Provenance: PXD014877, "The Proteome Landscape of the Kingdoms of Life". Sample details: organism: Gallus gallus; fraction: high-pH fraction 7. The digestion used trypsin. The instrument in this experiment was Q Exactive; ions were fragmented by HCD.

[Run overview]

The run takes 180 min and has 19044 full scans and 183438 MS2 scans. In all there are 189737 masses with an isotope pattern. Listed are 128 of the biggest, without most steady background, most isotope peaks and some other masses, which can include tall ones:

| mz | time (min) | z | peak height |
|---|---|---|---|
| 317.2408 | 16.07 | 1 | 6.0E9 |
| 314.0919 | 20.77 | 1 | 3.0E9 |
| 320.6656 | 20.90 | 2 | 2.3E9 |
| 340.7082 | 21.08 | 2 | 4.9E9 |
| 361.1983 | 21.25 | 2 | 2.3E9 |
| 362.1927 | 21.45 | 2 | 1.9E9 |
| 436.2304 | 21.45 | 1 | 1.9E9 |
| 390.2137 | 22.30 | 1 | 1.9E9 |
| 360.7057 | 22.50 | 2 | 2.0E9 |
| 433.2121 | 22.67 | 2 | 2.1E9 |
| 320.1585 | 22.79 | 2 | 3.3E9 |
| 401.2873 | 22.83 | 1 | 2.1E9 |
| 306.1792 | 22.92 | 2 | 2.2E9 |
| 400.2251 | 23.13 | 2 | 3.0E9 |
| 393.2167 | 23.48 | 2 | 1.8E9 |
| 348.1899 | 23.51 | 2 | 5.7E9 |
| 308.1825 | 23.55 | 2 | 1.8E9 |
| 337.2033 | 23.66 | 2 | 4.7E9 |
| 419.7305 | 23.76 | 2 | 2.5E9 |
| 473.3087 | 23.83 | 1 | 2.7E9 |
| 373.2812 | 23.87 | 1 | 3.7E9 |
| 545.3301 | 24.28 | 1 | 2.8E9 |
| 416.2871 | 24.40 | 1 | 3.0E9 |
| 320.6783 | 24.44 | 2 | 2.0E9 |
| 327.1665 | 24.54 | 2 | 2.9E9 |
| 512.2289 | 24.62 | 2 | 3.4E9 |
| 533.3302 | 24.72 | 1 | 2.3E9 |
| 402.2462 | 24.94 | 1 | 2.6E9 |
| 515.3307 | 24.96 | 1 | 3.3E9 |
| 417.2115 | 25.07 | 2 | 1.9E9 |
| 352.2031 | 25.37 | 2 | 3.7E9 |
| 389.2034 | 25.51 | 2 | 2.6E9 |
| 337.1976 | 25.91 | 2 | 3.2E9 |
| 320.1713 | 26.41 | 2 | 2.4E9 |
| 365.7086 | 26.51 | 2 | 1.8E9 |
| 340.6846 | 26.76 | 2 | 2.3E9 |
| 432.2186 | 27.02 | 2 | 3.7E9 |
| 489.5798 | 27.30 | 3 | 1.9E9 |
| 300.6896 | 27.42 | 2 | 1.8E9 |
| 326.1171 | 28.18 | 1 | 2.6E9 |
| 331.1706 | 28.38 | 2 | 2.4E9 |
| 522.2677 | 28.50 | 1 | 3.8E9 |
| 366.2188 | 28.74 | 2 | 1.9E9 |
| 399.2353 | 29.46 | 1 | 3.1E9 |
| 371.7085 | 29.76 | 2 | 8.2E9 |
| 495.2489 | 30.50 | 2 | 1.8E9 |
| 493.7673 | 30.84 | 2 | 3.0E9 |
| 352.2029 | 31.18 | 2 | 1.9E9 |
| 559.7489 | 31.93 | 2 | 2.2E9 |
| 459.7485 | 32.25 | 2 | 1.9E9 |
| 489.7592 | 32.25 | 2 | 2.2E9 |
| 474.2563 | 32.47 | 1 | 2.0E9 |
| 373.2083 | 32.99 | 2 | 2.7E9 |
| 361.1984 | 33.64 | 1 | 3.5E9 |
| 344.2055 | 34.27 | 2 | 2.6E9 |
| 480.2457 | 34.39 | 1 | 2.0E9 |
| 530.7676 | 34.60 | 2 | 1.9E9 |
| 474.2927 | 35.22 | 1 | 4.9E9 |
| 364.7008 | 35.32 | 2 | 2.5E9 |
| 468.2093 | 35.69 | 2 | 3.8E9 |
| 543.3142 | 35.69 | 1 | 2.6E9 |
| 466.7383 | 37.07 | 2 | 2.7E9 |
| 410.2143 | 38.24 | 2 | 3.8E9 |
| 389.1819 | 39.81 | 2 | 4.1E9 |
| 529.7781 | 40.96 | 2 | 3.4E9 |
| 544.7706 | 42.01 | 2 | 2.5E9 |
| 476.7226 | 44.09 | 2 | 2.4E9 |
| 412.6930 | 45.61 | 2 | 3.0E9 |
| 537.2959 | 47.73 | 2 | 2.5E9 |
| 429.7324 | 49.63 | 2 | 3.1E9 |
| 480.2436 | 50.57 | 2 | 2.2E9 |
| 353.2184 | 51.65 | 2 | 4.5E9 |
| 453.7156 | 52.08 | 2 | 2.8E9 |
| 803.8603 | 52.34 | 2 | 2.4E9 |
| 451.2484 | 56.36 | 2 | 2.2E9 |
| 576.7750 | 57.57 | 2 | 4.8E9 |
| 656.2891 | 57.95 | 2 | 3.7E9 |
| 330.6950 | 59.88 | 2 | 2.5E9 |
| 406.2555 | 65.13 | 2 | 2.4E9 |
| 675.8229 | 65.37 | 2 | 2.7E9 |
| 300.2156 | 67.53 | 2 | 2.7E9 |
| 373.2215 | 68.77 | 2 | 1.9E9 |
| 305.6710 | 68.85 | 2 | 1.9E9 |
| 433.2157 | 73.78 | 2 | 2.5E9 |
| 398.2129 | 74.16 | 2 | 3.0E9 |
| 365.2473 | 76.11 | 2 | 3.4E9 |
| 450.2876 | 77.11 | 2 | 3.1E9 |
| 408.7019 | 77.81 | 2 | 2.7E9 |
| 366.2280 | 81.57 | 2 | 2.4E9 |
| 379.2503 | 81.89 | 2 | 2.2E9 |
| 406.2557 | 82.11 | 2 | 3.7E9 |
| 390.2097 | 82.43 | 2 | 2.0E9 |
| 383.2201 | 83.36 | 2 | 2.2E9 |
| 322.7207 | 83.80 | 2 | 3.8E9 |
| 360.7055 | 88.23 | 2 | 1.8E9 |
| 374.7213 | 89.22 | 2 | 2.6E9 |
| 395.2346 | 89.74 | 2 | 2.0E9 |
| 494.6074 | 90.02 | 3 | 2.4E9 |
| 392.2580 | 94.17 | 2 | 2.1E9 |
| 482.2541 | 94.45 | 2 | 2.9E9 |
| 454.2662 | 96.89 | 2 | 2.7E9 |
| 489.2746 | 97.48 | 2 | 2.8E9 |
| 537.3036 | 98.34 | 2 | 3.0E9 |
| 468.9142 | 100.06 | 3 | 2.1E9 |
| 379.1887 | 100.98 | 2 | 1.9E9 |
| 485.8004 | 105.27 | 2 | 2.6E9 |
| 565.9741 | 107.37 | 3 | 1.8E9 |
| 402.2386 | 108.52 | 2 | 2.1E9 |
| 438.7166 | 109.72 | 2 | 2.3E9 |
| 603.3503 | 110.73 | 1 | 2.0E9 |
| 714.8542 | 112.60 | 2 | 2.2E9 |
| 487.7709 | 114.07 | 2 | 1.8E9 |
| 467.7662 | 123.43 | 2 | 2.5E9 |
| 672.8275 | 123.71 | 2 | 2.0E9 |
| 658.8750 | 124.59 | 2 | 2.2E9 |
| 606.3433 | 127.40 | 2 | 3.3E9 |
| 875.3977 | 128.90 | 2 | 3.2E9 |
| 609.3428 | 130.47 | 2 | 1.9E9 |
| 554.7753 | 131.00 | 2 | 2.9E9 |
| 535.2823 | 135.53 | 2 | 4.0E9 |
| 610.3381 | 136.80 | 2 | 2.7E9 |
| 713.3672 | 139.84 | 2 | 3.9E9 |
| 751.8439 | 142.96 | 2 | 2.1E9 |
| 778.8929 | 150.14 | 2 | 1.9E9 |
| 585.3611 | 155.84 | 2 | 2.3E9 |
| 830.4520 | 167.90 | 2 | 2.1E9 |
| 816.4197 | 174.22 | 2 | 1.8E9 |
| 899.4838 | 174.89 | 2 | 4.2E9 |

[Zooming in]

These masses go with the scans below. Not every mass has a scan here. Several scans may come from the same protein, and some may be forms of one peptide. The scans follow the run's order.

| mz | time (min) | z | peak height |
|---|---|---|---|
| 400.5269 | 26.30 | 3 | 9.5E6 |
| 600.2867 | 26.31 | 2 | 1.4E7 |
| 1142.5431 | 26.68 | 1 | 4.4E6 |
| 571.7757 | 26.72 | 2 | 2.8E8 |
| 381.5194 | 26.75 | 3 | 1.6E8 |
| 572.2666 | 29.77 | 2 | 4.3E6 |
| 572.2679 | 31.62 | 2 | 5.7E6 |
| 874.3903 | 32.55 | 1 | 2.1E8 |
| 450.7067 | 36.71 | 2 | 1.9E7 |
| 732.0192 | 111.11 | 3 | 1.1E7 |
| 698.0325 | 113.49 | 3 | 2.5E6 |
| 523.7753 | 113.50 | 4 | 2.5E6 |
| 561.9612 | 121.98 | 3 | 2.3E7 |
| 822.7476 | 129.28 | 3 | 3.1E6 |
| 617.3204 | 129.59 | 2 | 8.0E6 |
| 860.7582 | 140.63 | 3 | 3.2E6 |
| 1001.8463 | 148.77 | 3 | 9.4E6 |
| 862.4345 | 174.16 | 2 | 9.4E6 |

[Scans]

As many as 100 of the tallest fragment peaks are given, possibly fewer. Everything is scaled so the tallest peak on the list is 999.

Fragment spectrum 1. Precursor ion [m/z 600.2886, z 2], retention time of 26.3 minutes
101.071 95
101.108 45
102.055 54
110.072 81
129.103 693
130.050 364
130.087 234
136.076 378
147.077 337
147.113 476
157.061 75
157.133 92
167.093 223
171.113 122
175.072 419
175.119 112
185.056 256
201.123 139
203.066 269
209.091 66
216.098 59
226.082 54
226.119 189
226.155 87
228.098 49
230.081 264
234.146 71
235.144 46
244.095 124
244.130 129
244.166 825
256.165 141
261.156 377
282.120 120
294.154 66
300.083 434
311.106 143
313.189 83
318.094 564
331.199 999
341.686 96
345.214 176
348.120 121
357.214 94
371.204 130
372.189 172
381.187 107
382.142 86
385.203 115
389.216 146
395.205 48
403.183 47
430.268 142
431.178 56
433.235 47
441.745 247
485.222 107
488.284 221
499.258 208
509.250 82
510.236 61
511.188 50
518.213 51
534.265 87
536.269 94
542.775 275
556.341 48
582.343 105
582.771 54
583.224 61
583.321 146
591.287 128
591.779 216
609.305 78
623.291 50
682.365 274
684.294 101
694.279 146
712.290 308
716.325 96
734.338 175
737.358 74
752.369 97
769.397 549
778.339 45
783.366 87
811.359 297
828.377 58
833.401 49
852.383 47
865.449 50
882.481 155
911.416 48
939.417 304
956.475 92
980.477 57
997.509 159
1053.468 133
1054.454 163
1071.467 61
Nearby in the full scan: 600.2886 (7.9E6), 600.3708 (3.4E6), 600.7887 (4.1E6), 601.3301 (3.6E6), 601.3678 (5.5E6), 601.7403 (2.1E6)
Possible peptides:
1) DSDLSH[Carbamidomethyl]VQNK (0.90)
Source protein: Synaptotagmin binding cytoplasmic RNA interacting protein (SYNCRIP, A0A3Q2UAF8)
Assigned peaks:
| m/z | ion |
|---|---|
| 101.071 | immonium Q |
| 101.108 | immonium K |
| 110.072 | immonium H |
| 129.103 | y(1)-H2O |
| 130.087 | y(1)-NH3 |
| 147.113 | y(1) |
| 175.072 | a(2) |
| 185.056 | b(2)-H2O |
| 201.123 | int(LS) |
| 203.066 | b(2) |
| 244.130 | y(2)-NH3 |
| 261.156 | y(2) |
| 282.120 | int(SH[Carbamidomethyl]) |
| 300.083 | b(3)-H2O |
| 318.094 | b(3) |
| 341.686 | y(5)^2 |
| 371.204 | y(3)-H2O |
| 372.189 | y(3)-NH3 |
| 381.187 | int(SH[Carbamidomethyl]V) |
| 385.203 | y(6)^2 |
| 389.216 | y(3) |
| 395.205 | int(LSH[Carbamidomethyl]) |
| 403.183 | a(4) |
| 431.178 | b(4) |
| 433.235 | y(7)-NH3^2 |
| 441.745 | y(7)^2 |
| 488.284 | y(4) |
| 499.258 | y(8)^2 |
| 509.250 | int(SH[Carbamidomethyl]VQ) |
| 510.236 | int(DLSH[Carbamidomethyl]) |
| 518.213 | b(5) |
| 534.265 | y(9)-NH3^2 |
| 542.775 | y(9)^2 |
| 591.287 | precursor-H2O^2 |
| 591.779 | precursor-NH3^2 |
| 682.365 | y(5) |
| 684.294 | a(6) |
| 694.279 | b(6)-H2O |
| 712.290 | b(6) |
| 752.369 | y(6)-NH3 |
| 769.397 | y(6) |
| 783.366 | a(7) |
| 811.359 | b(7) |
| 865.449 | y(7)-NH3 |
| 882.481 | y(7) |
| 939.417 | b(8) |
| 980.477 | y(8)-NH3 |
| 997.509 | y(8) |
| 1053.468 | b(9) |

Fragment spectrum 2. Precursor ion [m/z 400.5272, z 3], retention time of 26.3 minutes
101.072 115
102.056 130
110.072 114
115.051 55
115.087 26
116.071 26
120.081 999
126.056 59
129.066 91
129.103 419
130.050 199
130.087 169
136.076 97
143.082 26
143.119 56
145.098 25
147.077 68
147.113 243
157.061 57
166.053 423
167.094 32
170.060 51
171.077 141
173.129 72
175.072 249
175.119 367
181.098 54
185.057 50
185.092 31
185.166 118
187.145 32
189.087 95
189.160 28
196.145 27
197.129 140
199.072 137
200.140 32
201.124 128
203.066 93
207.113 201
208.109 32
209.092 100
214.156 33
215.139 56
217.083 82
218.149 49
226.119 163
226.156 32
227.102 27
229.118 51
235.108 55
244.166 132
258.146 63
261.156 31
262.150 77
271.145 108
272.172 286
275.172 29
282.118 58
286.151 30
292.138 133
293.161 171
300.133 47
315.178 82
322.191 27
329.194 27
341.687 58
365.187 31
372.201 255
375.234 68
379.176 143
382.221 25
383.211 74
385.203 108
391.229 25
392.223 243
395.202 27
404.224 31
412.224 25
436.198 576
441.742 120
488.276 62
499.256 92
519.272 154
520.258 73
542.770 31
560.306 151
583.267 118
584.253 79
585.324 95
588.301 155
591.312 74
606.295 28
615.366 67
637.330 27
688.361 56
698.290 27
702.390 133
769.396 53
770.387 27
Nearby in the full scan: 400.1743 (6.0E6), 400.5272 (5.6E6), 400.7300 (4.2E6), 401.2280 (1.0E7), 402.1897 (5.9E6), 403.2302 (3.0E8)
Possible peptides:
1) DSDLSH[Carbamidomethyl]VQNK (0.40)
2) another sequence or form (0.60)
Source protein: Synaptotagmin binding cytoplasmic RNA interacting protein (SYNCRIP, A0A3Q2UAF8), if the peptide is right
Assigned peaks:
| m/z | ion |
|---|---|
| 101.072 | immonium Q |
| 110.072 | immonium H |
| 129.103 | y(1)-H2O |
| 130.087 | y(1)-NH3 |
| 147.113 | y(1) |
| 175.072 | a(2) |
| 185.057 | b(2)-H2O |
| 203.066 | b(2) |
| 261.156 | y(2) |
| 341.687 | y(5)^2 |
| 385.203 | y(6)^2 |
| 441.742 | y(7)^2 |
| 488.276 | y(4) |
| 499.256 | y(8)^2 |
| 542.770 | y(9)^2 |
| 769.396 | y(6) |

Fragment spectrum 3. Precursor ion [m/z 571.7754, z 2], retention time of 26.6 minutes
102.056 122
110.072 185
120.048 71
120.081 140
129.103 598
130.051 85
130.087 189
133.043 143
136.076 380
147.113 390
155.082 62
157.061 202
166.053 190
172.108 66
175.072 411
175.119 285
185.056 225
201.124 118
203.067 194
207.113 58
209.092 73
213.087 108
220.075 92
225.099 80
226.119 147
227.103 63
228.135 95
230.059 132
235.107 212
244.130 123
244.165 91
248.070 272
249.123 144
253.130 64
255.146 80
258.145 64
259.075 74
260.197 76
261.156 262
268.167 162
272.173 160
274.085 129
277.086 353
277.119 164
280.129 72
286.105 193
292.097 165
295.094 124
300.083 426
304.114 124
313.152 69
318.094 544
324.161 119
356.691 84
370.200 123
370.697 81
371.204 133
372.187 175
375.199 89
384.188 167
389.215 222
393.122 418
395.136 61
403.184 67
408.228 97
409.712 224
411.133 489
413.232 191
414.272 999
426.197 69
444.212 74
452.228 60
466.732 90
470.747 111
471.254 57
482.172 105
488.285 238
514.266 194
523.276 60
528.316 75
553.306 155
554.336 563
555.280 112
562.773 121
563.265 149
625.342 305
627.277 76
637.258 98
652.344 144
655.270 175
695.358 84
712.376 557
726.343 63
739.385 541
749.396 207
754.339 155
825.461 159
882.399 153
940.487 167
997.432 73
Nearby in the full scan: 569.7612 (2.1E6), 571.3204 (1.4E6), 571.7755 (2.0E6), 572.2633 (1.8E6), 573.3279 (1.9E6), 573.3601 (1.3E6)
Against scan 1, the neutral mass is about 57.03 Da lighter. The peaks in common include scan 1's b(2), b(3), y(1), y(2), y(3) and y(4). Shifted by that mass: scan 1's b(6) to 655.270, b(7) to 754.339, b(8) to 882.399, y(5) to 625.342, y(6) to 712.376.
Possible peptides:
1) DSDLSHVQNK (0.99)
Source protein: Synaptotagmin binding cytoplasmic RNA interacting protein (SYNCRIP, A0A3Q2UAF8)
Assigned peaks:
| m/z | ion |
|---|---|
| 110.072 | immonium H |
| 129.103 | y(1)-H2O |
| 130.087 | y(1)-NH3 |
| 147.113 | y(1) |
| 175.072 | a(2) |
| 185.056 | b(2)-H2O |
| 203.067 | b(2) |
| 244.130 | y(2)-NH3 |
| 261.156 | y(2) |
| 300.083 | b(3)-H2O |
| 318.094 | b(3) |
| 356.691 | y(6)^2 |
| 371.204 | y(3)-H2O |
| 372.187 | y(3)-NH3 |
| 389.215 | y(3) |
| 403.184 | int(SDLS) |
| 413.232 | y(7)^2 |
| 452.228 | int(SHVQ) |
| 470.747 | y(8)^2 |
| 471.254 | y(4)-NH3 |
| 488.285 | y(4) |
| 514.266 | y(9)^2 |
| 562.773 | precursor-H2O^2 |
| 563.265 | precursor-NH3^2 |
| 625.342 | y(5) |
| 627.277 | a(6) |
| 637.258 | b(6)-H2O |
| 655.270 | b(6) |
| 712.376 | y(6) |
| 726.343 | a(7) |
| 754.339 | b(7) |
| 825.461 | y(7) |
| 882.399 | b(8) |
| 940.487 | y(8) |

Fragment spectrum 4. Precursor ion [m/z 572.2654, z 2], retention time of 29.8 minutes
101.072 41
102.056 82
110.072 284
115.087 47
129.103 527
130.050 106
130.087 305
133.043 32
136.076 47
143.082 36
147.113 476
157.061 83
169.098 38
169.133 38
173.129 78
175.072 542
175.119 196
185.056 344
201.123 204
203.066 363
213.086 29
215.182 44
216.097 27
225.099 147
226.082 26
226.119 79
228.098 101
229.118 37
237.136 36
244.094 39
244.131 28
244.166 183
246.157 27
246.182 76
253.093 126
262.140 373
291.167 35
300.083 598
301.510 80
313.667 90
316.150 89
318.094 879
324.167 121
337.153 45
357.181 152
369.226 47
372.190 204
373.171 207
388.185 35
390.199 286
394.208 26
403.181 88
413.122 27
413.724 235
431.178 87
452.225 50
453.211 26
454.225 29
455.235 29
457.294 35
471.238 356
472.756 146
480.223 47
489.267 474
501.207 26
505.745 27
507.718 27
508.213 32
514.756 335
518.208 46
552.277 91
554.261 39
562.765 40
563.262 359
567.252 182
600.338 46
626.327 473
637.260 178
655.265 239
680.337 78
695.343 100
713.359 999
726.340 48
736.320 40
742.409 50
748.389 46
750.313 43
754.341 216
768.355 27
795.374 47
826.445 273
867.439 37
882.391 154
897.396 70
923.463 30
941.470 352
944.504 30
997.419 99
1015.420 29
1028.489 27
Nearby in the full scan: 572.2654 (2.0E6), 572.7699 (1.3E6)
Against scan 3, the neutral mass is about 0.98 Da heavier. Shared peaks include scan 3's b(2), b(3), b(6), b(7), b(8) and y(1). Moved by the same mass: scan 3's y(2) to 262.140, y(3) to 390.199, y(4) to 489.267, y(5) to 626.327, y(6) to 713.359.
Possible peptides:
1) DSDLSHVQN[Deamidated]K (0.99)
Source protein: Synaptotagmin binding cytoplasmic RNA interacting protein (SYNCRIP, A0A3Q2UAF8)
Assigned peaks:
| m/z | ion |
|---|---|
| 101.072 | immonium Q |
| 110.072 | immonium H |
| 129.103 | y(1)-H2O |
| 130.087 | y(1)-NH3 |
| 147.113 | y(1) |
| 173.129 | int(LS-CO) |
| 175.072 | a(2) |
| 185.056 | b(2)-H2O |
| 201.123 | int(LS) |
| 203.066 | b(2) |
| 216.097 | int(QN[Deamidated]-CO) |
| 225.099 | int(SH) |
| 229.118 | int(DL) |
| 237.136 | int(HV) |
| 244.094 | int(QN[Deamidated]) |
| 244.131 | y(2)-H2O |
| 262.140 | y(2) |
| 300.083 | b(3)-H2O |
| 313.667 | y(5)^2 |
| 316.150 | int(SDL) |
| 318.094 | b(3) |
| 324.167 | int(SHV) |
| 357.181 | y(6)^2 |
| 372.190 | y(3)-H2O |
| 373.171 | y(3)-NH3 |
| 390.199 | y(3) |
| 403.181 | a(4) |
| 413.724 | y(7)^2 |
| 431.178 | b(4) |
| 452.225 | int(SHVQ) |
| 453.211 | int(DLSH) |
| 471.238 | y(8)^2 |
| 480.223 | int(HVQN[Deamidated]) |
| 489.267 | y(4) |
| 505.745 | y(9)-H2O^2 |
| 514.756 | y(9)^2 |
| 518.208 | b(5) |
| 563.262 | precursor-H2O^2 |
| 626.327 | y(5) |
| 637.260 | b(6)-H2O |
| 655.265 | b(6) |
| 695.343 | y(6)-H2O |
| 713.359 | y(6) |
| 726.340 | a(7) |
| 736.320 | b(7)-H2O |
| 754.341 | b(7) |
| 826.445 | y(7) |
| 882.391 | b(8) |
| 923.463 | y(8)-H2O |
| 941.470 | y(8) |
| 997.419 | b(9) |

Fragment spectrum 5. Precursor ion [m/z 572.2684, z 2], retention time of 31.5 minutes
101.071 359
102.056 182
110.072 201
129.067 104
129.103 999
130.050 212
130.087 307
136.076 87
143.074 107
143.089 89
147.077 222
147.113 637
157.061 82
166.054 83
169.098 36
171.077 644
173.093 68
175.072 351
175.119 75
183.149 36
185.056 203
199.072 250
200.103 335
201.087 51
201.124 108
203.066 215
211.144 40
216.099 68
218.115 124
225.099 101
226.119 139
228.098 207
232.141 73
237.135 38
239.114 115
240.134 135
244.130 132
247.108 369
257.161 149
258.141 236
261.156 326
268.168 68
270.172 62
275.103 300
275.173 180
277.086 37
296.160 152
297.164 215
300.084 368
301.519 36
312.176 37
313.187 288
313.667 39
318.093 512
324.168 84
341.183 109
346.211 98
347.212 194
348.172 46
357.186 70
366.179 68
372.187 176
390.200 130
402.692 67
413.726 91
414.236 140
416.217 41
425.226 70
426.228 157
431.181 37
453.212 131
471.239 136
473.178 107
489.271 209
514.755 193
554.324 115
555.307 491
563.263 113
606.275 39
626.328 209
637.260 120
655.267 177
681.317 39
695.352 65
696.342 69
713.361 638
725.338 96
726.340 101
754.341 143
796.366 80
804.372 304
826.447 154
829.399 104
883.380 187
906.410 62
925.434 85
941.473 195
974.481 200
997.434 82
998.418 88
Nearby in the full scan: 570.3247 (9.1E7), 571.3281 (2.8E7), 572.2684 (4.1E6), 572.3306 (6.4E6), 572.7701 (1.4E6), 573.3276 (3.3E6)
Same precursor as scan 4, but 2 min later. A modification may sit on another residue here, which would move the fragments between the two sites. The peaks in common include scan 4's y(5)^2, y(6), y(6)^2, y(7), y(7)^2, y(8), y(8)^2 and y(9)^2.
Possible peptides:
1) DSDLSHVQ[Deamidated]NK (0.98)
Source protein: Synaptotagmin binding cytoplasmic RNA interacting protein (SYNCRIP, A0A3Q2UAF8)
Assigned peaks:
| m/z | ion |
|---|---|
| 110.072 | immonium H |
| 129.103 | y(1)-H2O |
| 130.087 | y(1)-NH3 |
| 147.113 | y(1) |
| 175.072 | a(2) |
| 185.056 | b(2)-H2O |
| 203.066 | b(2) |
| 244.130 | y(2)-NH3 |
| 261.156 | y(2) |
| 300.084 | b(3)-H2O |
| 313.667 | y(5)^2 |
| 318.093 | b(3) |
| 324.168 | int(SHV) |
| 348.172 | y(6)-H2O^2 |
| 357.186 | y(6)^2 |
| 366.179 | int(HVQ[Deamidated]) |
| 372.187 | y(3)-H2O |
| 390.200 | y(3) |
| 413.726 | y(7)^2 |
| 431.181 | b(4) |
| 453.212 | int(DLSH) |
| 471.239 | y(8)^2 |
| 489.271 | y(4) |
| 514.755 | y(9)^2 |
| 563.263 | precursor-H2O^2 |
| 626.328 | y(5) |
| 637.260 | b(6)-H2O |
| 655.267 | b(6) |
| 695.352 | y(6)-H2O |
| 696.342 | y(6)-NH3 |
| 713.361 | y(6) |
| 726.340 | a(7) |
| 754.341 | b(7) |
| 826.447 | y(7) |
| 883.380 | b(8) |
| 941.473 | y(8) |
| 997.434 | b(9) |

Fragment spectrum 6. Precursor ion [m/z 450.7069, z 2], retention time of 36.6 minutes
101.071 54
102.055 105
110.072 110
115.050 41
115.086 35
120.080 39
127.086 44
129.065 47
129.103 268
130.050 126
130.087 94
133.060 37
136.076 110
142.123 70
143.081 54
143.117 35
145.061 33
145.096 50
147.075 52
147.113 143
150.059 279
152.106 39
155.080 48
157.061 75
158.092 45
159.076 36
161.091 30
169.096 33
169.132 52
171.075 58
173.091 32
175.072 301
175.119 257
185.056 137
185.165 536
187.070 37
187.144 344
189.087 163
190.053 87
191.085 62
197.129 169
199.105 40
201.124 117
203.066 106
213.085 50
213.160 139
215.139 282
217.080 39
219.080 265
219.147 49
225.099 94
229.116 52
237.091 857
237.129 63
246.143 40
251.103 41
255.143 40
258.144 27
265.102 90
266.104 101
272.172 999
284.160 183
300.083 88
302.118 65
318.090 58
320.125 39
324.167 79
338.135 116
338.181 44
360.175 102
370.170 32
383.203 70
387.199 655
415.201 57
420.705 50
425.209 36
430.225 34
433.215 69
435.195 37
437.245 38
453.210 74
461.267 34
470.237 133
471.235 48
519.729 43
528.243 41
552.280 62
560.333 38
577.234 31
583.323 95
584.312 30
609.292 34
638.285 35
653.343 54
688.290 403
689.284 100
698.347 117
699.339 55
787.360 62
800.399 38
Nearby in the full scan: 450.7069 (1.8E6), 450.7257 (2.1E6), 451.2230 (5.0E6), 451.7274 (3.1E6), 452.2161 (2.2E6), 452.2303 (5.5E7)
Compared with scan 3, the neutral mass is about 242.14 Da lighter. The peaks in common include scan 3's b(2) and b(3). Shifted by that mass: that scan's y(3) to 147.075 (y(1) here), y(4) to 246.143 (y(2) here), y(5) to 383.203 (y(3) here), y(6) to 470.237 (y(4) here), y(7) to 583.323 (y(5) here).
Possible peptides:
1) DSDLSHVQ (0.90)
Source protein: Synaptotagmin binding cytoplasmic RNA interacting protein (SYNCRIP, A0A3Q2UAF8)
Assigned peaks:
| m/z | ion |
|---|---|
| 101.071 | immonium Q |
| 110.072 | immonium H |
| 129.065 | y(1)-H2O |
| 130.050 | y(1)-NH3 |
| 147.075 | y(1) |
| 175.072 | a(2) |
| 185.056 | b(2)-H2O |
| 203.066 | b(2) |
| 229.116 | y(2)-NH3 |
| 246.143 | y(2) |
| 300.083 | b(3)-H2O |
| 318.090 | b(3) |
| 383.203 | y(3) |
| 453.210 | y(4)-NH3 |
| 470.237 | y(4) |
| 583.323 | y(5) |
| 698.347 | y(6) |

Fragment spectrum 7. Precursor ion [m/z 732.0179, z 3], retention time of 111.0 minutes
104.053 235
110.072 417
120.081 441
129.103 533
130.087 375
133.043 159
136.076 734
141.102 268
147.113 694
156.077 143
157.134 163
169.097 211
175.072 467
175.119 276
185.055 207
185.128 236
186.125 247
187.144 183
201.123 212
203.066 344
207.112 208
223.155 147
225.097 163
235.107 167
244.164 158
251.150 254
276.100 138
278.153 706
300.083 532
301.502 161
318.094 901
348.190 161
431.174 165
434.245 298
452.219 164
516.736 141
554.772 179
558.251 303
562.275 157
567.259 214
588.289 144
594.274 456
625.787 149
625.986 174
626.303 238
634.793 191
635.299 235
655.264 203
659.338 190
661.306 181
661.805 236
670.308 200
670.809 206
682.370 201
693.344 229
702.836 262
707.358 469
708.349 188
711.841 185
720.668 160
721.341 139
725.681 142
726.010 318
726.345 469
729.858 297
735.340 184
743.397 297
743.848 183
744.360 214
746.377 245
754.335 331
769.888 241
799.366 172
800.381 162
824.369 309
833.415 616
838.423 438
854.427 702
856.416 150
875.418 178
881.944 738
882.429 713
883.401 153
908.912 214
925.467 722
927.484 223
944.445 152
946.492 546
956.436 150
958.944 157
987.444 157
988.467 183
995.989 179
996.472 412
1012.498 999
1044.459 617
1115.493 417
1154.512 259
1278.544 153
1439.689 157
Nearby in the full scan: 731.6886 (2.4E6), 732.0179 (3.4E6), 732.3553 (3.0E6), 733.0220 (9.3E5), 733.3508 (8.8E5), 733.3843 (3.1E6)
Possible peptides:
1) DSDLSHVQNK[Carboxymethyl]SAFLC[Carbamidomethyl]GVMK (0.40)
2) another sequence or form (0.60)
Source protein: Synaptotagmin binding cytoplasmic RNA interacting protein (SYNCRIP, A0A3Q2UAF8), if the peptide is right
Assigned peaks:
| m/z | ion |
|---|---|
| 104.053 | immonium M |
| 110.072 | immonium H |
| 120.081 | immonium F |
| 129.103 | y(1)-H2O |
| 130.087 | y(1)-NH3 |
| 133.043 | immonium C(cam) |
| 147.113 | y(1) |
| 175.072 | a(2) |
| 185.055 | b(2)-H2O |
| 201.123 | int(LS) |
| 203.066 | b(2) |
| 225.097 | int(SH) |
| 278.153 | y(2) |
| 300.083 | b(3)-H2O |
| 318.094 | b(3) |
| 431.174 | b(4) |
| 434.245 | y(4) |
| 594.274 | y(5) |
| 655.264 | b(6) |
| 661.805 | b(12)-H2O^2 |
| 670.809 | b(12)^2 |
| 707.358 | y(6) |
| 711.841 | y(12)-H2O^2 |
| 726.010 | precursor-H2O^3 |
| 726.345 | precursor-NH3^3 |
| 735.340 | b(13)-H2O^2 |
| 754.335 | b(7) |
| 854.427 | y(7) |
| 882.429 | y(15)^2 |
| 925.467 | y(8) |
| 958.944 | b(17)^2 |
| 1012.498 | y(9) |

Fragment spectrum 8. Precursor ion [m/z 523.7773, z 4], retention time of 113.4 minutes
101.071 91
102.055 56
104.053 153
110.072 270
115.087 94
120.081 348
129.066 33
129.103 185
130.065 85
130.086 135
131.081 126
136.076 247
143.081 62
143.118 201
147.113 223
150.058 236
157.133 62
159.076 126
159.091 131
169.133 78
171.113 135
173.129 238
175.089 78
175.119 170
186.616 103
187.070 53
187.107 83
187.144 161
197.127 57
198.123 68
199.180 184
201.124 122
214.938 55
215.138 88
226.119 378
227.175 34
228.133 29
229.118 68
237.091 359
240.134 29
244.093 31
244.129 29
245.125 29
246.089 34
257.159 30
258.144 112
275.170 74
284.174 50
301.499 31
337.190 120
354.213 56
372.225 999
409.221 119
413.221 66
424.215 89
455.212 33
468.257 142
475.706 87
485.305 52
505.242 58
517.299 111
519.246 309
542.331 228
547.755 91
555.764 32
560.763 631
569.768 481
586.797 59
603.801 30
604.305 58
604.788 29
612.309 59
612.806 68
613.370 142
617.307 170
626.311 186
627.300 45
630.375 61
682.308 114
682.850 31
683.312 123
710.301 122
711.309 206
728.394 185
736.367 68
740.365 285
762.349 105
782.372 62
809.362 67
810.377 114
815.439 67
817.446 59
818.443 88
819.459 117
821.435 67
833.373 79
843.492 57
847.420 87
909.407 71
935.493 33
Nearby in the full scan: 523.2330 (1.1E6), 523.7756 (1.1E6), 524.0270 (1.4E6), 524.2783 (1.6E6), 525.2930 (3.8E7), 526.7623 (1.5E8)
Possible peptides:
1) AVTHSEHFQTLLDAGLPQK (0.99)
Source protein: Synaptotagmin binding cytoplasmic RNA interacting protein (SYNCRIP, A0A3Q2UAF8)
Assigned peaks:
| m/z | ion |
|---|---|
| 101.071 | immonium Q |
| 102.055 | immonium E |
| 110.072 | immonium H |
| 120.081 | immonium F |
| 129.066 | int(AG) |
| 129.103 | y(1)-H2O |
| 130.086 | y(1)-NH3 |
| 143.118 | a(2) |
| 147.113 | y(1) |
| 159.076 | int(DA-CO) |
| 171.113 | b(2) |
| 173.129 | int(VT-CO) |
| 186.616 | y(3)^2 |
| 187.070 | int(DA) |
| 187.144 | int(TL-CO) |
| 197.127 | int(TL-H2O) |
| 198.123 | int(PQ-CO) |
| 199.180 | int(LL-CO) |
| 201.124 | int(VT) |
| 215.138 | int(TL) |
| 226.119 | int(PQ) |
| 227.175 | int(LL) |
| 229.118 | int(LD) |
| 244.093 | int(DAG) |
| 257.159 | y(2)-H2O |
| 258.144 | y(2)-NH3 |
| 275.170 | y(2) |
| 354.213 | y(3)-H2O |
| 372.225 | y(3) |
| 409.221 | b(4) |
| 455.212 | b(8)^2 |
| 485.305 | y(4) |
| 519.246 | b(9)^2 |
| 542.331 | y(5) |
| 560.763 | b(10)-H2O^2 |
| 569.768 | b(10)^2 |
| 613.370 | y(6) |
| 617.307 | b(11)-H2O^2 |
| 626.311 | b(11)^2 |
| 682.850 | b(12)^2 |
| 728.394 | y(7) |
| 740.365 | b(13)^2 |
| 762.349 | b(7) |

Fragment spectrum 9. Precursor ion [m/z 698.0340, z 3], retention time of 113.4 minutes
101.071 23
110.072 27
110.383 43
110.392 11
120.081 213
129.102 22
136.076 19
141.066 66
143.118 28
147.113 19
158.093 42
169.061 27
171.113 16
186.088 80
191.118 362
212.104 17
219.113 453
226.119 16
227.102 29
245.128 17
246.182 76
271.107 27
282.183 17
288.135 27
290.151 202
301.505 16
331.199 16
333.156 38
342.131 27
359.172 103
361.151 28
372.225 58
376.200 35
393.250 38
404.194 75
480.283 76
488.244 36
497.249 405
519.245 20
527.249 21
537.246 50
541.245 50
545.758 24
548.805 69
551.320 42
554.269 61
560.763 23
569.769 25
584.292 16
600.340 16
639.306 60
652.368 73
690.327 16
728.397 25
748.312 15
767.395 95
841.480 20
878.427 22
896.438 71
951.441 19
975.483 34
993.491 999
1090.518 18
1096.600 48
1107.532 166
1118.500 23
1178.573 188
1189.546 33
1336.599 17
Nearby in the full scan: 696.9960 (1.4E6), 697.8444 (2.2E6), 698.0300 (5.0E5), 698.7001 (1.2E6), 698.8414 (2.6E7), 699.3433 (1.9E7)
Same neutral mass as scan 8, at another charge and at about the same time. Recurring here: scan 8's b(2), b(9)^2, b(10)^2, y(1), y(3) and y(7).
Possible peptides:
1) AVTHSEHFQTLLDAGLPQK (0.75)
2) another sequence or form (0.25)
Source protein: Synaptotagmin binding cytoplasmic RNA interacting protein (SYNCRIP, A0A3Q2UAF8), if the peptide is right
Assigned peaks:
| m/z | ion |
|---|---|
| 101.071 | immonium Q |
| 110.072 | immonium H |
| 120.081 | immonium F |
| 129.102 | y(1)-H2O |
| 143.118 | a(2) |
| 147.113 | y(1) |
| 171.113 | b(2) |
| 372.225 | y(3) |
| 519.245 | b(9)^2 |
| 560.763 | b(10)-H2O^2 |
| 569.769 | b(10)^2 |
| 728.397 | y(7) |
| 841.480 | y(8) |

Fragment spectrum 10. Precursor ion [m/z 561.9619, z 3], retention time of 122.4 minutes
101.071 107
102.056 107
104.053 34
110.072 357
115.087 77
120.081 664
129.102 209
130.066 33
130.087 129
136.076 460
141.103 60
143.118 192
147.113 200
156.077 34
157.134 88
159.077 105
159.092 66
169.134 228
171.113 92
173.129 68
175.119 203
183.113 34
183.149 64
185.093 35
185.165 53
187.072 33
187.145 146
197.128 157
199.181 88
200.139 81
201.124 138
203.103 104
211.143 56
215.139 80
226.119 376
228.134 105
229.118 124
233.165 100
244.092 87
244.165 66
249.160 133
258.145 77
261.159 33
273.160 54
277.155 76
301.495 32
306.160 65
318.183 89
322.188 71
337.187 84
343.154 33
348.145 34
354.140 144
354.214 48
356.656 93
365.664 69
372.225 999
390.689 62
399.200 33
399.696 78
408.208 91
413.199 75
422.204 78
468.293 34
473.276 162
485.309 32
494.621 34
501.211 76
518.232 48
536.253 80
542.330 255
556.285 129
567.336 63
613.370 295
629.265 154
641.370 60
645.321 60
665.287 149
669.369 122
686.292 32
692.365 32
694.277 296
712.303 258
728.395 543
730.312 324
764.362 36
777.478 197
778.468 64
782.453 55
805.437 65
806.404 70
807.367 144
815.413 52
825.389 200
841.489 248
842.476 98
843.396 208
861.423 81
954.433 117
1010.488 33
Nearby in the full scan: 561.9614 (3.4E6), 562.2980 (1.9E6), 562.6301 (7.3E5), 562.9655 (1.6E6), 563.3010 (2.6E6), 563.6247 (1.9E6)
Against scan 8, this peptide measures about 408.22 Da lighter. Recurring here: scan 8's y(1), y(3), y(4), y(5), y(6) and y(7). Shifted by that mass, divided by the ion's charge: scan 8's b(7) to 354.140 (b(3) here), b(10)^2 to 365.664 (b(6)^2 here), b(11)^2 to 422.204 (b(7)^2 here), b(13)^2 to 536.253 (b(9)^2 here).
Possible peptides:
1) SEHFQTLLDAGLPQK (0.99)
Source protein: Synaptotagmin binding cytoplasmic RNA interacting protein (SYNCRIP, A0A3Q2UAF8)
Assigned peaks:
| m/z | ion |
|---|---|
| 101.071 | immonium Q |
| 102.056 | immonium E |
| 110.072 | immonium H |
| 120.081 | immonium F |
| 129.102 | y(1)-H2O |
| 130.087 | y(1)-NH3 |
| 143.118 | int(GL-CO) |
| 147.113 | y(1) |
| 159.077 | int(DA-CO) |
| 171.113 | int(GL) |
| 183.149 | int(LP-CO) |
| 187.072 | int(DA) |
| 187.145 | int(TL-CO) |
| 197.128 | int(TL-H2O) |
| 201.124 | int(LD-CO) |
| 211.143 | int(LP) |
| 215.139 | int(TL) |
| 226.119 | int(PQ) |
| 229.118 | int(LD) |
| 244.092 | int(DAG) |
| 258.145 | y(2)-NH3 |
| 354.140 | b(3) |
| 354.214 | y(3)-H2O |
| 356.656 | b(6)-H2O^2 |
| 365.664 | b(6)^2 |
| 372.225 | y(3) |
| 413.199 | b(7)-H2O^2 |
| 422.204 | b(7)^2 |
| 485.309 | y(4) |
| 501.211 | b(4) |
| 536.253 | b(9)^2 |
| 542.330 | y(5) |
| 556.285 | precursor-NH3^3 |
| 613.370 | y(6) |
| 629.265 | b(5) |
| 712.303 | b(6)-H2O |
| 728.395 | y(7) |
| 730.312 | b(6) |
| 825.389 | b(7)-H2O |
| 841.489 | y(8) |
| 843.396 | b(7) |

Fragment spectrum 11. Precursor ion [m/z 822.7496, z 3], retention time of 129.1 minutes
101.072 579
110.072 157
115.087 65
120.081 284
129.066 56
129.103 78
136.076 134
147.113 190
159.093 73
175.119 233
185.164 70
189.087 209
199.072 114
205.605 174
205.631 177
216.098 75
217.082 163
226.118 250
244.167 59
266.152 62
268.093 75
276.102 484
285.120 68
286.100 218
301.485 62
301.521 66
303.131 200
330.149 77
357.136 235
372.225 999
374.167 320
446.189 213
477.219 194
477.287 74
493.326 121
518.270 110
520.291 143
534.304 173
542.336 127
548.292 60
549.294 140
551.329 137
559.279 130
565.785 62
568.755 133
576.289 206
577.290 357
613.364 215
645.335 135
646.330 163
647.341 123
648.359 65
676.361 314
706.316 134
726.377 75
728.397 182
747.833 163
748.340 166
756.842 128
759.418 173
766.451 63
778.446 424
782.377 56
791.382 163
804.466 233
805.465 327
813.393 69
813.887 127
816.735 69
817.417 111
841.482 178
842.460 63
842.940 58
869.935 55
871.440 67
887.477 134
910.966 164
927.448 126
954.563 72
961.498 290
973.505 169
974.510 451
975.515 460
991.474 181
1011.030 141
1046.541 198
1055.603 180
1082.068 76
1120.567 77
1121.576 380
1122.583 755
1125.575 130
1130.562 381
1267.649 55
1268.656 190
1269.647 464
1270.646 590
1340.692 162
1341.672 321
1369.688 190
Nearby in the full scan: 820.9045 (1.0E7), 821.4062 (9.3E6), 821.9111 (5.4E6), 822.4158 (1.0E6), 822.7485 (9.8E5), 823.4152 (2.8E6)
Relative to scan 8, this peptide measures about 374.15 Da heavier. Recurring here: that scan's y(1), y(3), y(5), y(6) and y(7). Shifted by that mass, divided by the ion's charge: scan 8's b(9)^2 to 706.316 (b(13)^2 here), b(10)^2 to 756.842 (b(14)^2 here), b(11)^2 to 813.393 (b(15)^2 here), b(12)^2 to 869.935 (b(16)^2 here), b(13)^2 to 927.448 (b(17)^2 here).
Possible peptides:
1) DTSAAVTHSEHFQTLLDAGLPQK (0.99)
Source protein: Synaptotagmin binding cytoplasmic RNA interacting protein (SYNCRIP, A0A3Q2UAF8)
Assigned peaks:
| m/z | ion |
|---|---|
| 101.072 | immonium Q |
| 110.072 | immonium H |
| 120.081 | immonium F |
| 129.103 | y(1)-H2O |
| 147.113 | y(1) |
| 189.087 | a(2) |
| 199.072 | b(2)-H2O |
| 217.082 | b(2) |
| 286.100 | b(3)-H2O |
| 357.136 | b(4)-H2O |
| 372.225 | y(3) |
| 446.189 | b(5) |
| 542.336 | y(5) |
| 568.755 | b(11)^2 |
| 613.364 | y(6) |
| 706.316 | b(13)^2 |
| 728.397 | y(7) |
| 747.833 | b(14)-H2O^2 |
| 748.340 | b(14)-NH3^2 |
| 756.842 | b(14)^2 |
| 813.393 | b(15)^2 |
| 813.887 | b(15)^2 M+1 |
| 816.735 | precursor-H2O^3 |
| 841.482 | y(8) |
| 869.935 | b(16)^2 |
| 910.966 | y(16)^2 |
| 927.448 | b(17)^2 |
| 954.563 | y(9) |
| 961.498 | y(17)^2 |
| 991.474 | b(19)^2 |
| 1011.030 | y(18)^2 |
| 1046.541 | y(19)^2 |
| 1055.603 | y(10) |
| 1082.068 | y(20)^2 |
| 1125.575 | y(21)^2 |

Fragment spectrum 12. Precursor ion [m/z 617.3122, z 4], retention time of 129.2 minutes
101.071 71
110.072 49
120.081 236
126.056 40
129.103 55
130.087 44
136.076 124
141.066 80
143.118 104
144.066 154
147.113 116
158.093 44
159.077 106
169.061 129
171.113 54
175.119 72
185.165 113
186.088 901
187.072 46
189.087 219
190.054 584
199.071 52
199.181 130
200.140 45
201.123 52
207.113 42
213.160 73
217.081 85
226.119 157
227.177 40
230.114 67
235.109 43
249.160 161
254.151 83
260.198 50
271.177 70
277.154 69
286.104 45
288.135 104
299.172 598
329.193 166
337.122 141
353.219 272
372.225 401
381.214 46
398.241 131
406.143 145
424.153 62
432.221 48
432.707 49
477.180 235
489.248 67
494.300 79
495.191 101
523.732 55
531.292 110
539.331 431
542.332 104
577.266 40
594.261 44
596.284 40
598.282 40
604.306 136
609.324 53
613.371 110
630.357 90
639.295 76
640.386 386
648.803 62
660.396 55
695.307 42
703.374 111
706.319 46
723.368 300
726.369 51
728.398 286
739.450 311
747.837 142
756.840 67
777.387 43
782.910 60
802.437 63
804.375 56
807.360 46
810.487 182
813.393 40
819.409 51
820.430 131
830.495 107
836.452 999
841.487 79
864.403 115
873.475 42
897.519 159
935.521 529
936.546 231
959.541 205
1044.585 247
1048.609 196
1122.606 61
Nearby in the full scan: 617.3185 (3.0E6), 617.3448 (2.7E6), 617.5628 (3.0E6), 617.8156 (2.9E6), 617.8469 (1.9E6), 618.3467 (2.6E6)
Same neutral mass as scan 11, in a different charge state and at about the same time. Shared peaks include that scan's b(14)^2, b(15)^2, y(1), y(3), y(5), y(6), y(7) and y(8).
Possible peptides:
1) DTSAAVTHSEHFQTLLDAGLPQK (0.90)
Source protein: Synaptotagmin binding cytoplasmic RNA interacting protein (SYNCRIP, A0A3Q2UAF8)
Assigned peaks:
| m/z | ion |
|---|---|
| 101.071 | immonium Q |
| 110.072 | immonium H |
| 120.081 | immonium F |
| 129.103 | y(1)-H2O |
| 130.087 | y(1)-NH3 |
| 147.113 | y(1) |
| 189.087 | a(2) |
| 199.071 | b(2)-H2O |
| 217.081 | b(2) |
| 286.104 | b(3)-H2O |
| 372.225 | y(3) |
| 542.332 | y(5) |
| 613.371 | y(6) |
| 706.319 | b(13)^2 |
| 728.398 | y(7) |
| 747.837 | b(14)-H2O^2 |
| 756.840 | b(14)^2 |
| 804.375 | b(15)-H2O^2 |
| 813.393 | b(15)^2 |
| 841.487 | y(8) |
| 936.546 | y(9)-H2O |

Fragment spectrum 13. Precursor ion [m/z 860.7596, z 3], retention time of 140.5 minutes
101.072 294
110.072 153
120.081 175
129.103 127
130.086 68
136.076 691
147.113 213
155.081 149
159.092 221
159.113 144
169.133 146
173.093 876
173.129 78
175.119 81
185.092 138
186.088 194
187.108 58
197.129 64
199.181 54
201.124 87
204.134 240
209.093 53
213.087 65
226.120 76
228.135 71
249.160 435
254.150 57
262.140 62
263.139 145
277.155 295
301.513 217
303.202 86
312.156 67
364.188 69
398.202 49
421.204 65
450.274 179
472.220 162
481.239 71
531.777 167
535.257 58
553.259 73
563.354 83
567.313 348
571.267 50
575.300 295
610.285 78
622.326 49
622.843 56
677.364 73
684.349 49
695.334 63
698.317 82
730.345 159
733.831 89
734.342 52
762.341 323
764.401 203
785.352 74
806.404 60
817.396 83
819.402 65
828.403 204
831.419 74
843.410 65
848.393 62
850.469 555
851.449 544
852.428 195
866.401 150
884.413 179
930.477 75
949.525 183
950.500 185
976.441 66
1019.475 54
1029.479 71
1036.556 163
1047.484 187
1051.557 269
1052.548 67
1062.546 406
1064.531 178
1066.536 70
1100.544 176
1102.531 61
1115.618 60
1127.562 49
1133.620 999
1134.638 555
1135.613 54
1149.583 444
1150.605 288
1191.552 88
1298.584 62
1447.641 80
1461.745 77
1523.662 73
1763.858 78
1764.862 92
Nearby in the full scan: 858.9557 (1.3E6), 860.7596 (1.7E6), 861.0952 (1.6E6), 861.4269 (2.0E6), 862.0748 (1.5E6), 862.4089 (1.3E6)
Possible peptides:
1) YGGPPPESVYSGQQPSVGTEIFVGK (0.99)
Source protein: Synaptotagmin binding cytoplasmic RNA interacting protein (SYNCRIP, A0A3Q2UAF8)
Assigned peaks:
| m/z | ion |
|---|---|
| 101.072 | immonium Q |
| 120.081 | immonium F |
| 129.103 | y(1)-H2O |
| 130.086 | y(1)-NH3 |
| 136.076 | immonium Y |
| 147.113 | y(1) |
| 187.108 | y(2)-NH3 |
| 204.134 | y(2) |
| 303.202 | y(3) |
| 450.274 | y(4) |
| 472.220 | b(5) |
| 563.354 | y(5) |
| 567.313 | y(11)^2 |
| 622.326 | y(12)-H2O^2 |
| 698.317 | b(7) |
| 785.352 | b(8) |
| 806.404 | y(24)^3 |
| 850.469 | y(8) |
| 866.401 | b(9)-H2O |
| 884.413 | b(9) |
| 949.525 | y(9) |
| 1029.479 | b(10)-H2O |
| 1036.556 | y(10) |
| 1047.484 | b(10) |
| 1115.618 | y(11)-H2O |
| 1133.620 | y(11) |
| 1191.552 | b(12) |
| 1447.641 | b(14) |

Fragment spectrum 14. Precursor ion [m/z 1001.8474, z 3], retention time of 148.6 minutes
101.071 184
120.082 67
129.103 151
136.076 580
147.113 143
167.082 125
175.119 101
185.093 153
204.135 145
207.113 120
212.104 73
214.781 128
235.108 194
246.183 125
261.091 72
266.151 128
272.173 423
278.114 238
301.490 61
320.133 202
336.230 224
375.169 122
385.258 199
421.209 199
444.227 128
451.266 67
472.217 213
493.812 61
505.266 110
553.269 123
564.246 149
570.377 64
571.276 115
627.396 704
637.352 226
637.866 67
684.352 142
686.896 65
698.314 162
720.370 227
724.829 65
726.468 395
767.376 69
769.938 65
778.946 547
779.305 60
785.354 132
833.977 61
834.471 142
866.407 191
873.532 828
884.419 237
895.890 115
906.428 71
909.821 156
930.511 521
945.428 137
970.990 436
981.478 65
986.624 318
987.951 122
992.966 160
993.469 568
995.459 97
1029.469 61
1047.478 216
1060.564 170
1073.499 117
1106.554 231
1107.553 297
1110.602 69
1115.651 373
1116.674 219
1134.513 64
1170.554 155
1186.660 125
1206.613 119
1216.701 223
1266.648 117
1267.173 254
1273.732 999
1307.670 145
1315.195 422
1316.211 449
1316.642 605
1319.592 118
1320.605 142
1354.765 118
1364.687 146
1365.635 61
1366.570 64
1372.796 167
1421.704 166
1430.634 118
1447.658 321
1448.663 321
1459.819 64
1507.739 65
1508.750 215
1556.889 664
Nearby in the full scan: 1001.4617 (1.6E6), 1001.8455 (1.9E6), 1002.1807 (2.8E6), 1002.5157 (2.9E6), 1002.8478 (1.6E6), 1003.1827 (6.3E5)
Compared with scan 13, the neutral mass is about 423.26 Da heavier. Shared peaks include that scan's b(5), b(7), b(8), b(9), b(10) and b(14). Shifted by that mass: scan 13's y(1) to 570.377 (y(4) here), y(2) to 627.396 (y(5) here), y(3) to 726.468 (y(6) here), y(4) to 873.532 (y(7) here), y(5) to 986.624 (y(8) here).
Possible peptides:
1) YGGPPPESVYSGQQPSVGTEIFVGK[Carbamidomethyl]IPR (0.90)
Source protein: Synaptotagmin binding cytoplasmic RNA interacting protein (SYNCRIP, A0A3Q2UAF8)
Assigned peaks:
| m/z | ion |
|---|---|
| 101.071 | immonium Q |
| 120.082 | immonium F |
| 136.076 | immonium Y |
| 167.082 | int(PS-H2O) |
| 175.119 | y(1) |
| 185.093 | int(PS) |
| 212.104 | int(GGP) |
| 272.173 | y(2) |
| 278.114 | b(3) |
| 375.169 | b(4) |
| 385.258 | y(3) |
| 421.209 | int(PPPE) |
| 444.227 | a(5) |
| 472.217 | b(5) |
| 493.812 | y(8)^2 |
| 570.377 | y(4) |
| 571.276 | int(PSVGTE) |
| 627.396 | y(5) |
| 686.896 | y(12)^2 |
| 698.314 | b(7) |
| 726.468 | y(6) |
| 769.938 | y(14)-H2O^2 |
| 778.946 | y(14)^2 |
| 785.354 | b(8) |
| 833.977 | y(15)-H2O^2 |
| 834.471 | y(15)-NH3^2 |
| 866.407 | b(9)-H2O |
| 873.532 | y(7) |
| 884.419 | b(9) |
| 986.624 | y(8) |
| 1029.469 | b(10)-H2O |
| 1047.478 | b(10) |
| 1060.564 | y(19)^2 |
| 1115.651 | y(9) |
| 1134.513 | b(11) |
| 1216.701 | y(10) |
| 1266.648 | y(23)^2 |
| 1273.732 | y(11) |
| 1315.195 | y(24)^2 |
| 1319.592 | b(13) |
| 1320.605 | b(13) M+1 |
| 1354.765 | y(12)-H2O |
| 1372.796 | y(12) |
| 1430.634 | b(14)-NH3 |
| 1447.658 | b(14) |
| 1448.663 | b(14) M+1 |
| 1459.819 | y(13) |
| 1556.889 | y(14) |

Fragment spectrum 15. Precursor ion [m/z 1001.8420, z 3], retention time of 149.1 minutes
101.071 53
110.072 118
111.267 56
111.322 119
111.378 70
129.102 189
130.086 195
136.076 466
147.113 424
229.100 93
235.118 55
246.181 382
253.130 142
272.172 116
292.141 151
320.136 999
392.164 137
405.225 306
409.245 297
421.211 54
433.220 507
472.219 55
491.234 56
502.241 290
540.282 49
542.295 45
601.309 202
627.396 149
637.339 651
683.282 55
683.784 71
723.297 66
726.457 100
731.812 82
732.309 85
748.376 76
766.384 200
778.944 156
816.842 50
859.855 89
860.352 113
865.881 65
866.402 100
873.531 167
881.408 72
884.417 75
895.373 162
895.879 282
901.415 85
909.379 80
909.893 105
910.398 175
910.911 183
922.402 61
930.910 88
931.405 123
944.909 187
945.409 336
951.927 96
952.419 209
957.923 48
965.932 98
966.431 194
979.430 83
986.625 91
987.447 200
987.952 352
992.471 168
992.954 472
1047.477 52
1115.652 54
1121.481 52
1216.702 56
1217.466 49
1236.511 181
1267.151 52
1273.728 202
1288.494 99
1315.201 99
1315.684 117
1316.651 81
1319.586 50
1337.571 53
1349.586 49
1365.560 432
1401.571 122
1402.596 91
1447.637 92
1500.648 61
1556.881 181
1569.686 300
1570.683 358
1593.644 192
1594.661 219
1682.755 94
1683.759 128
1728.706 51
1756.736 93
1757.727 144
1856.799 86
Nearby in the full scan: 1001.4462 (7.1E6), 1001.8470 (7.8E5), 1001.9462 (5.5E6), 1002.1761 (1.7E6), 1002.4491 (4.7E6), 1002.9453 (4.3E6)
Possible peptides:
1) YGGPPPESVYSGQQPSVGTEIFVGK[Carbamidomethyl]IPR (0.40)
2) another sequence or form (0.60)
Source protein: Synaptotagmin binding cytoplasmic RNA interacting protein (SYNCRIP, A0A3Q2UAF8), if the peptide is right
Assigned peaks:
| m/z | ion |
|---|---|
| 101.071 | immonium Q |
| 136.076 | immonium Y |
| 272.172 | y(2) |
| 472.219 | b(5) |
| 627.396 | y(5) |
| 726.457 | y(6) |
| 778.944 | y(14)^2 |
| 866.402 | b(9)-H2O |
| 873.531 | y(7) |
| 884.417 | b(9) |
| 986.625 | y(8) |
| 1047.477 | b(10) |
| 1115.652 | y(9) |
| 1216.702 | y(10) |
| 1273.728 | y(11) |
| 1315.201 | y(24)^2 |
| 1319.586 | b(13) |
| 1447.637 | b(14) |
| 1556.881 | y(14) |

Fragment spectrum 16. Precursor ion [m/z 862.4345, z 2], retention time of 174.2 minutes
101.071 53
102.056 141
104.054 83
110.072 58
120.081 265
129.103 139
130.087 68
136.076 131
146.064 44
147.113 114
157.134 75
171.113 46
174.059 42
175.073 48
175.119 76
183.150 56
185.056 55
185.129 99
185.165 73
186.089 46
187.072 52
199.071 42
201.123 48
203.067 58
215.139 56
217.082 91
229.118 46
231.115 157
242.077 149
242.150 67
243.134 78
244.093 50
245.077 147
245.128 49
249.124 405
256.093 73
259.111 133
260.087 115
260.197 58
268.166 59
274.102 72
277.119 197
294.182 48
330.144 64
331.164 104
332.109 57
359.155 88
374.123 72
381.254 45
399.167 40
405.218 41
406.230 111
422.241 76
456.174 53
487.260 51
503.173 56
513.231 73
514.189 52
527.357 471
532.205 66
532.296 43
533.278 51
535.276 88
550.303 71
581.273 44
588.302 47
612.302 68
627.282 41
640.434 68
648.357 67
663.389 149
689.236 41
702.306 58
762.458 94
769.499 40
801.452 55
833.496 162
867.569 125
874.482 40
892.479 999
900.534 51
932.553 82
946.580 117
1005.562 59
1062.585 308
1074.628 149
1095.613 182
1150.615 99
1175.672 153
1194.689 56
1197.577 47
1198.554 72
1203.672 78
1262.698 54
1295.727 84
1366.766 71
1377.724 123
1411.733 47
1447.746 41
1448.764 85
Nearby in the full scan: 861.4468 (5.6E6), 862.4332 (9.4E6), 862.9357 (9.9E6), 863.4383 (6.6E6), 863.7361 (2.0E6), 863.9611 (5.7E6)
Possible peptides:
1) EFN[Deamidated]EEGALAVLQQFK (0.90)
Source protein: Synaptotagmin binding cytoplasmic RNA interacting protein (SYNCRIP, A0A3Q2UAF8)
Assigned peaks:
| m/z | ion |
|---|---|
| 101.071 | immonium Q |
| 102.056 | a(1) |
| 120.081 | immonium F |
| 129.103 | y(1)-H2O |
| 130.087 | y(1)-NH3 |
| 147.113 | y(1) |
| 242.150 | int(GAL) |
| 249.124 | a(2) |
| 259.111 | b(2)-H2O |
| 277.119 | b(2) |
| 294.182 | y(2) |
| 374.123 | int(N[Deamidated]EE) |
| 405.218 | y(3)-NH3 |
| 422.241 | y(3) |
| 503.173 | b(4)-H2O |
| 533.278 | y(4)-NH3 |
| 550.303 | y(4) |
| 663.389 | y(5) |
| 689.236 | b(6)-H2O |
| 762.458 | y(6) |
| 833.496 | y(7) |
| 946.580 | y(8) |
| 1074.628 | y(10) |
| 1203.672 | y(11) |
| 1447.746 | y(13) |

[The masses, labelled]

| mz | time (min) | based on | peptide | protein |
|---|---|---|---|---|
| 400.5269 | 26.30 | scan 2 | DSDLSH[Carbamidomethyl]VQNK (only a guess) | SYNCRIP, if the peptide is right |
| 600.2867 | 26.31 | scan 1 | DSDLSH[Carbamidomethyl]VQNK | SYNCRIP |
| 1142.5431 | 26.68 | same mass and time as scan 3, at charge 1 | DSDLSHVQNK | SYNCRIP |
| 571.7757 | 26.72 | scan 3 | DSDLSHVQNK | SYNCRIP |
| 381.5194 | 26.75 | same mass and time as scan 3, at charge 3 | DSDLSHVQNK | SYNCRIP |
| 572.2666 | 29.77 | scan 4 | DSDLSHVQN[Deamidated]K | SYNCRIP |
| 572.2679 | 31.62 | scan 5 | DSDLSHVQ[Deamidated]NK | SYNCRIP |
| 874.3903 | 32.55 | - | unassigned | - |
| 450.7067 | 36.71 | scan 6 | DSDLSHVQ | SYNCRIP |
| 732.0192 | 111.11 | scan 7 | DSDLSHVQNK[Carboxymethyl]SAFLC[Carbamidomethyl]GVMK (only a guess) | SYNCRIP, if the peptide is right |
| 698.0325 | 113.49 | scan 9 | AVTHSEHFQTLLDAGLPQK (uncertain) | SYNCRIP, if the peptide is right |
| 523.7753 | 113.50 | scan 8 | AVTHSEHFQTLLDAGLPQK | SYNCRIP |
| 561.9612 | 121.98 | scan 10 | SEHFQTLLDAGLPQK | SYNCRIP |
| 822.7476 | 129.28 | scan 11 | DTSAAVTHSEHFQTLLDAGLPQK | SYNCRIP |
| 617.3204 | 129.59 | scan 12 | DTSAAVTHSEHFQTLLDAGLPQK | SYNCRIP |
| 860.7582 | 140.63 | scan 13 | YGGPPPESVYSGQQPSVGTEIFVGK | SYNCRIP |
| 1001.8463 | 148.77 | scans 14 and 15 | YGGPPPESVYSGQQPSVGTEIFVGK[Carbamidomethyl]IPR | SYNCRIP |
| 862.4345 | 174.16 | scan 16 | EFN[Deamidated]EEGALAVLQQFK | SYNCRIP |

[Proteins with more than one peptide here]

- Scans 1, 3, 4, 5, 6, 8, 10, 11, 12, 13, 14 and 16: 8 peptides of Synaptotagmin binding cytoplasmic RNA interacting protein (SYNCRIP, A0A3Q2UAF8). These scans cover residues 16-38, 67-91 and 144-171 of its 623 residues. Scans 2, 7, 9 and 15 may belong here too.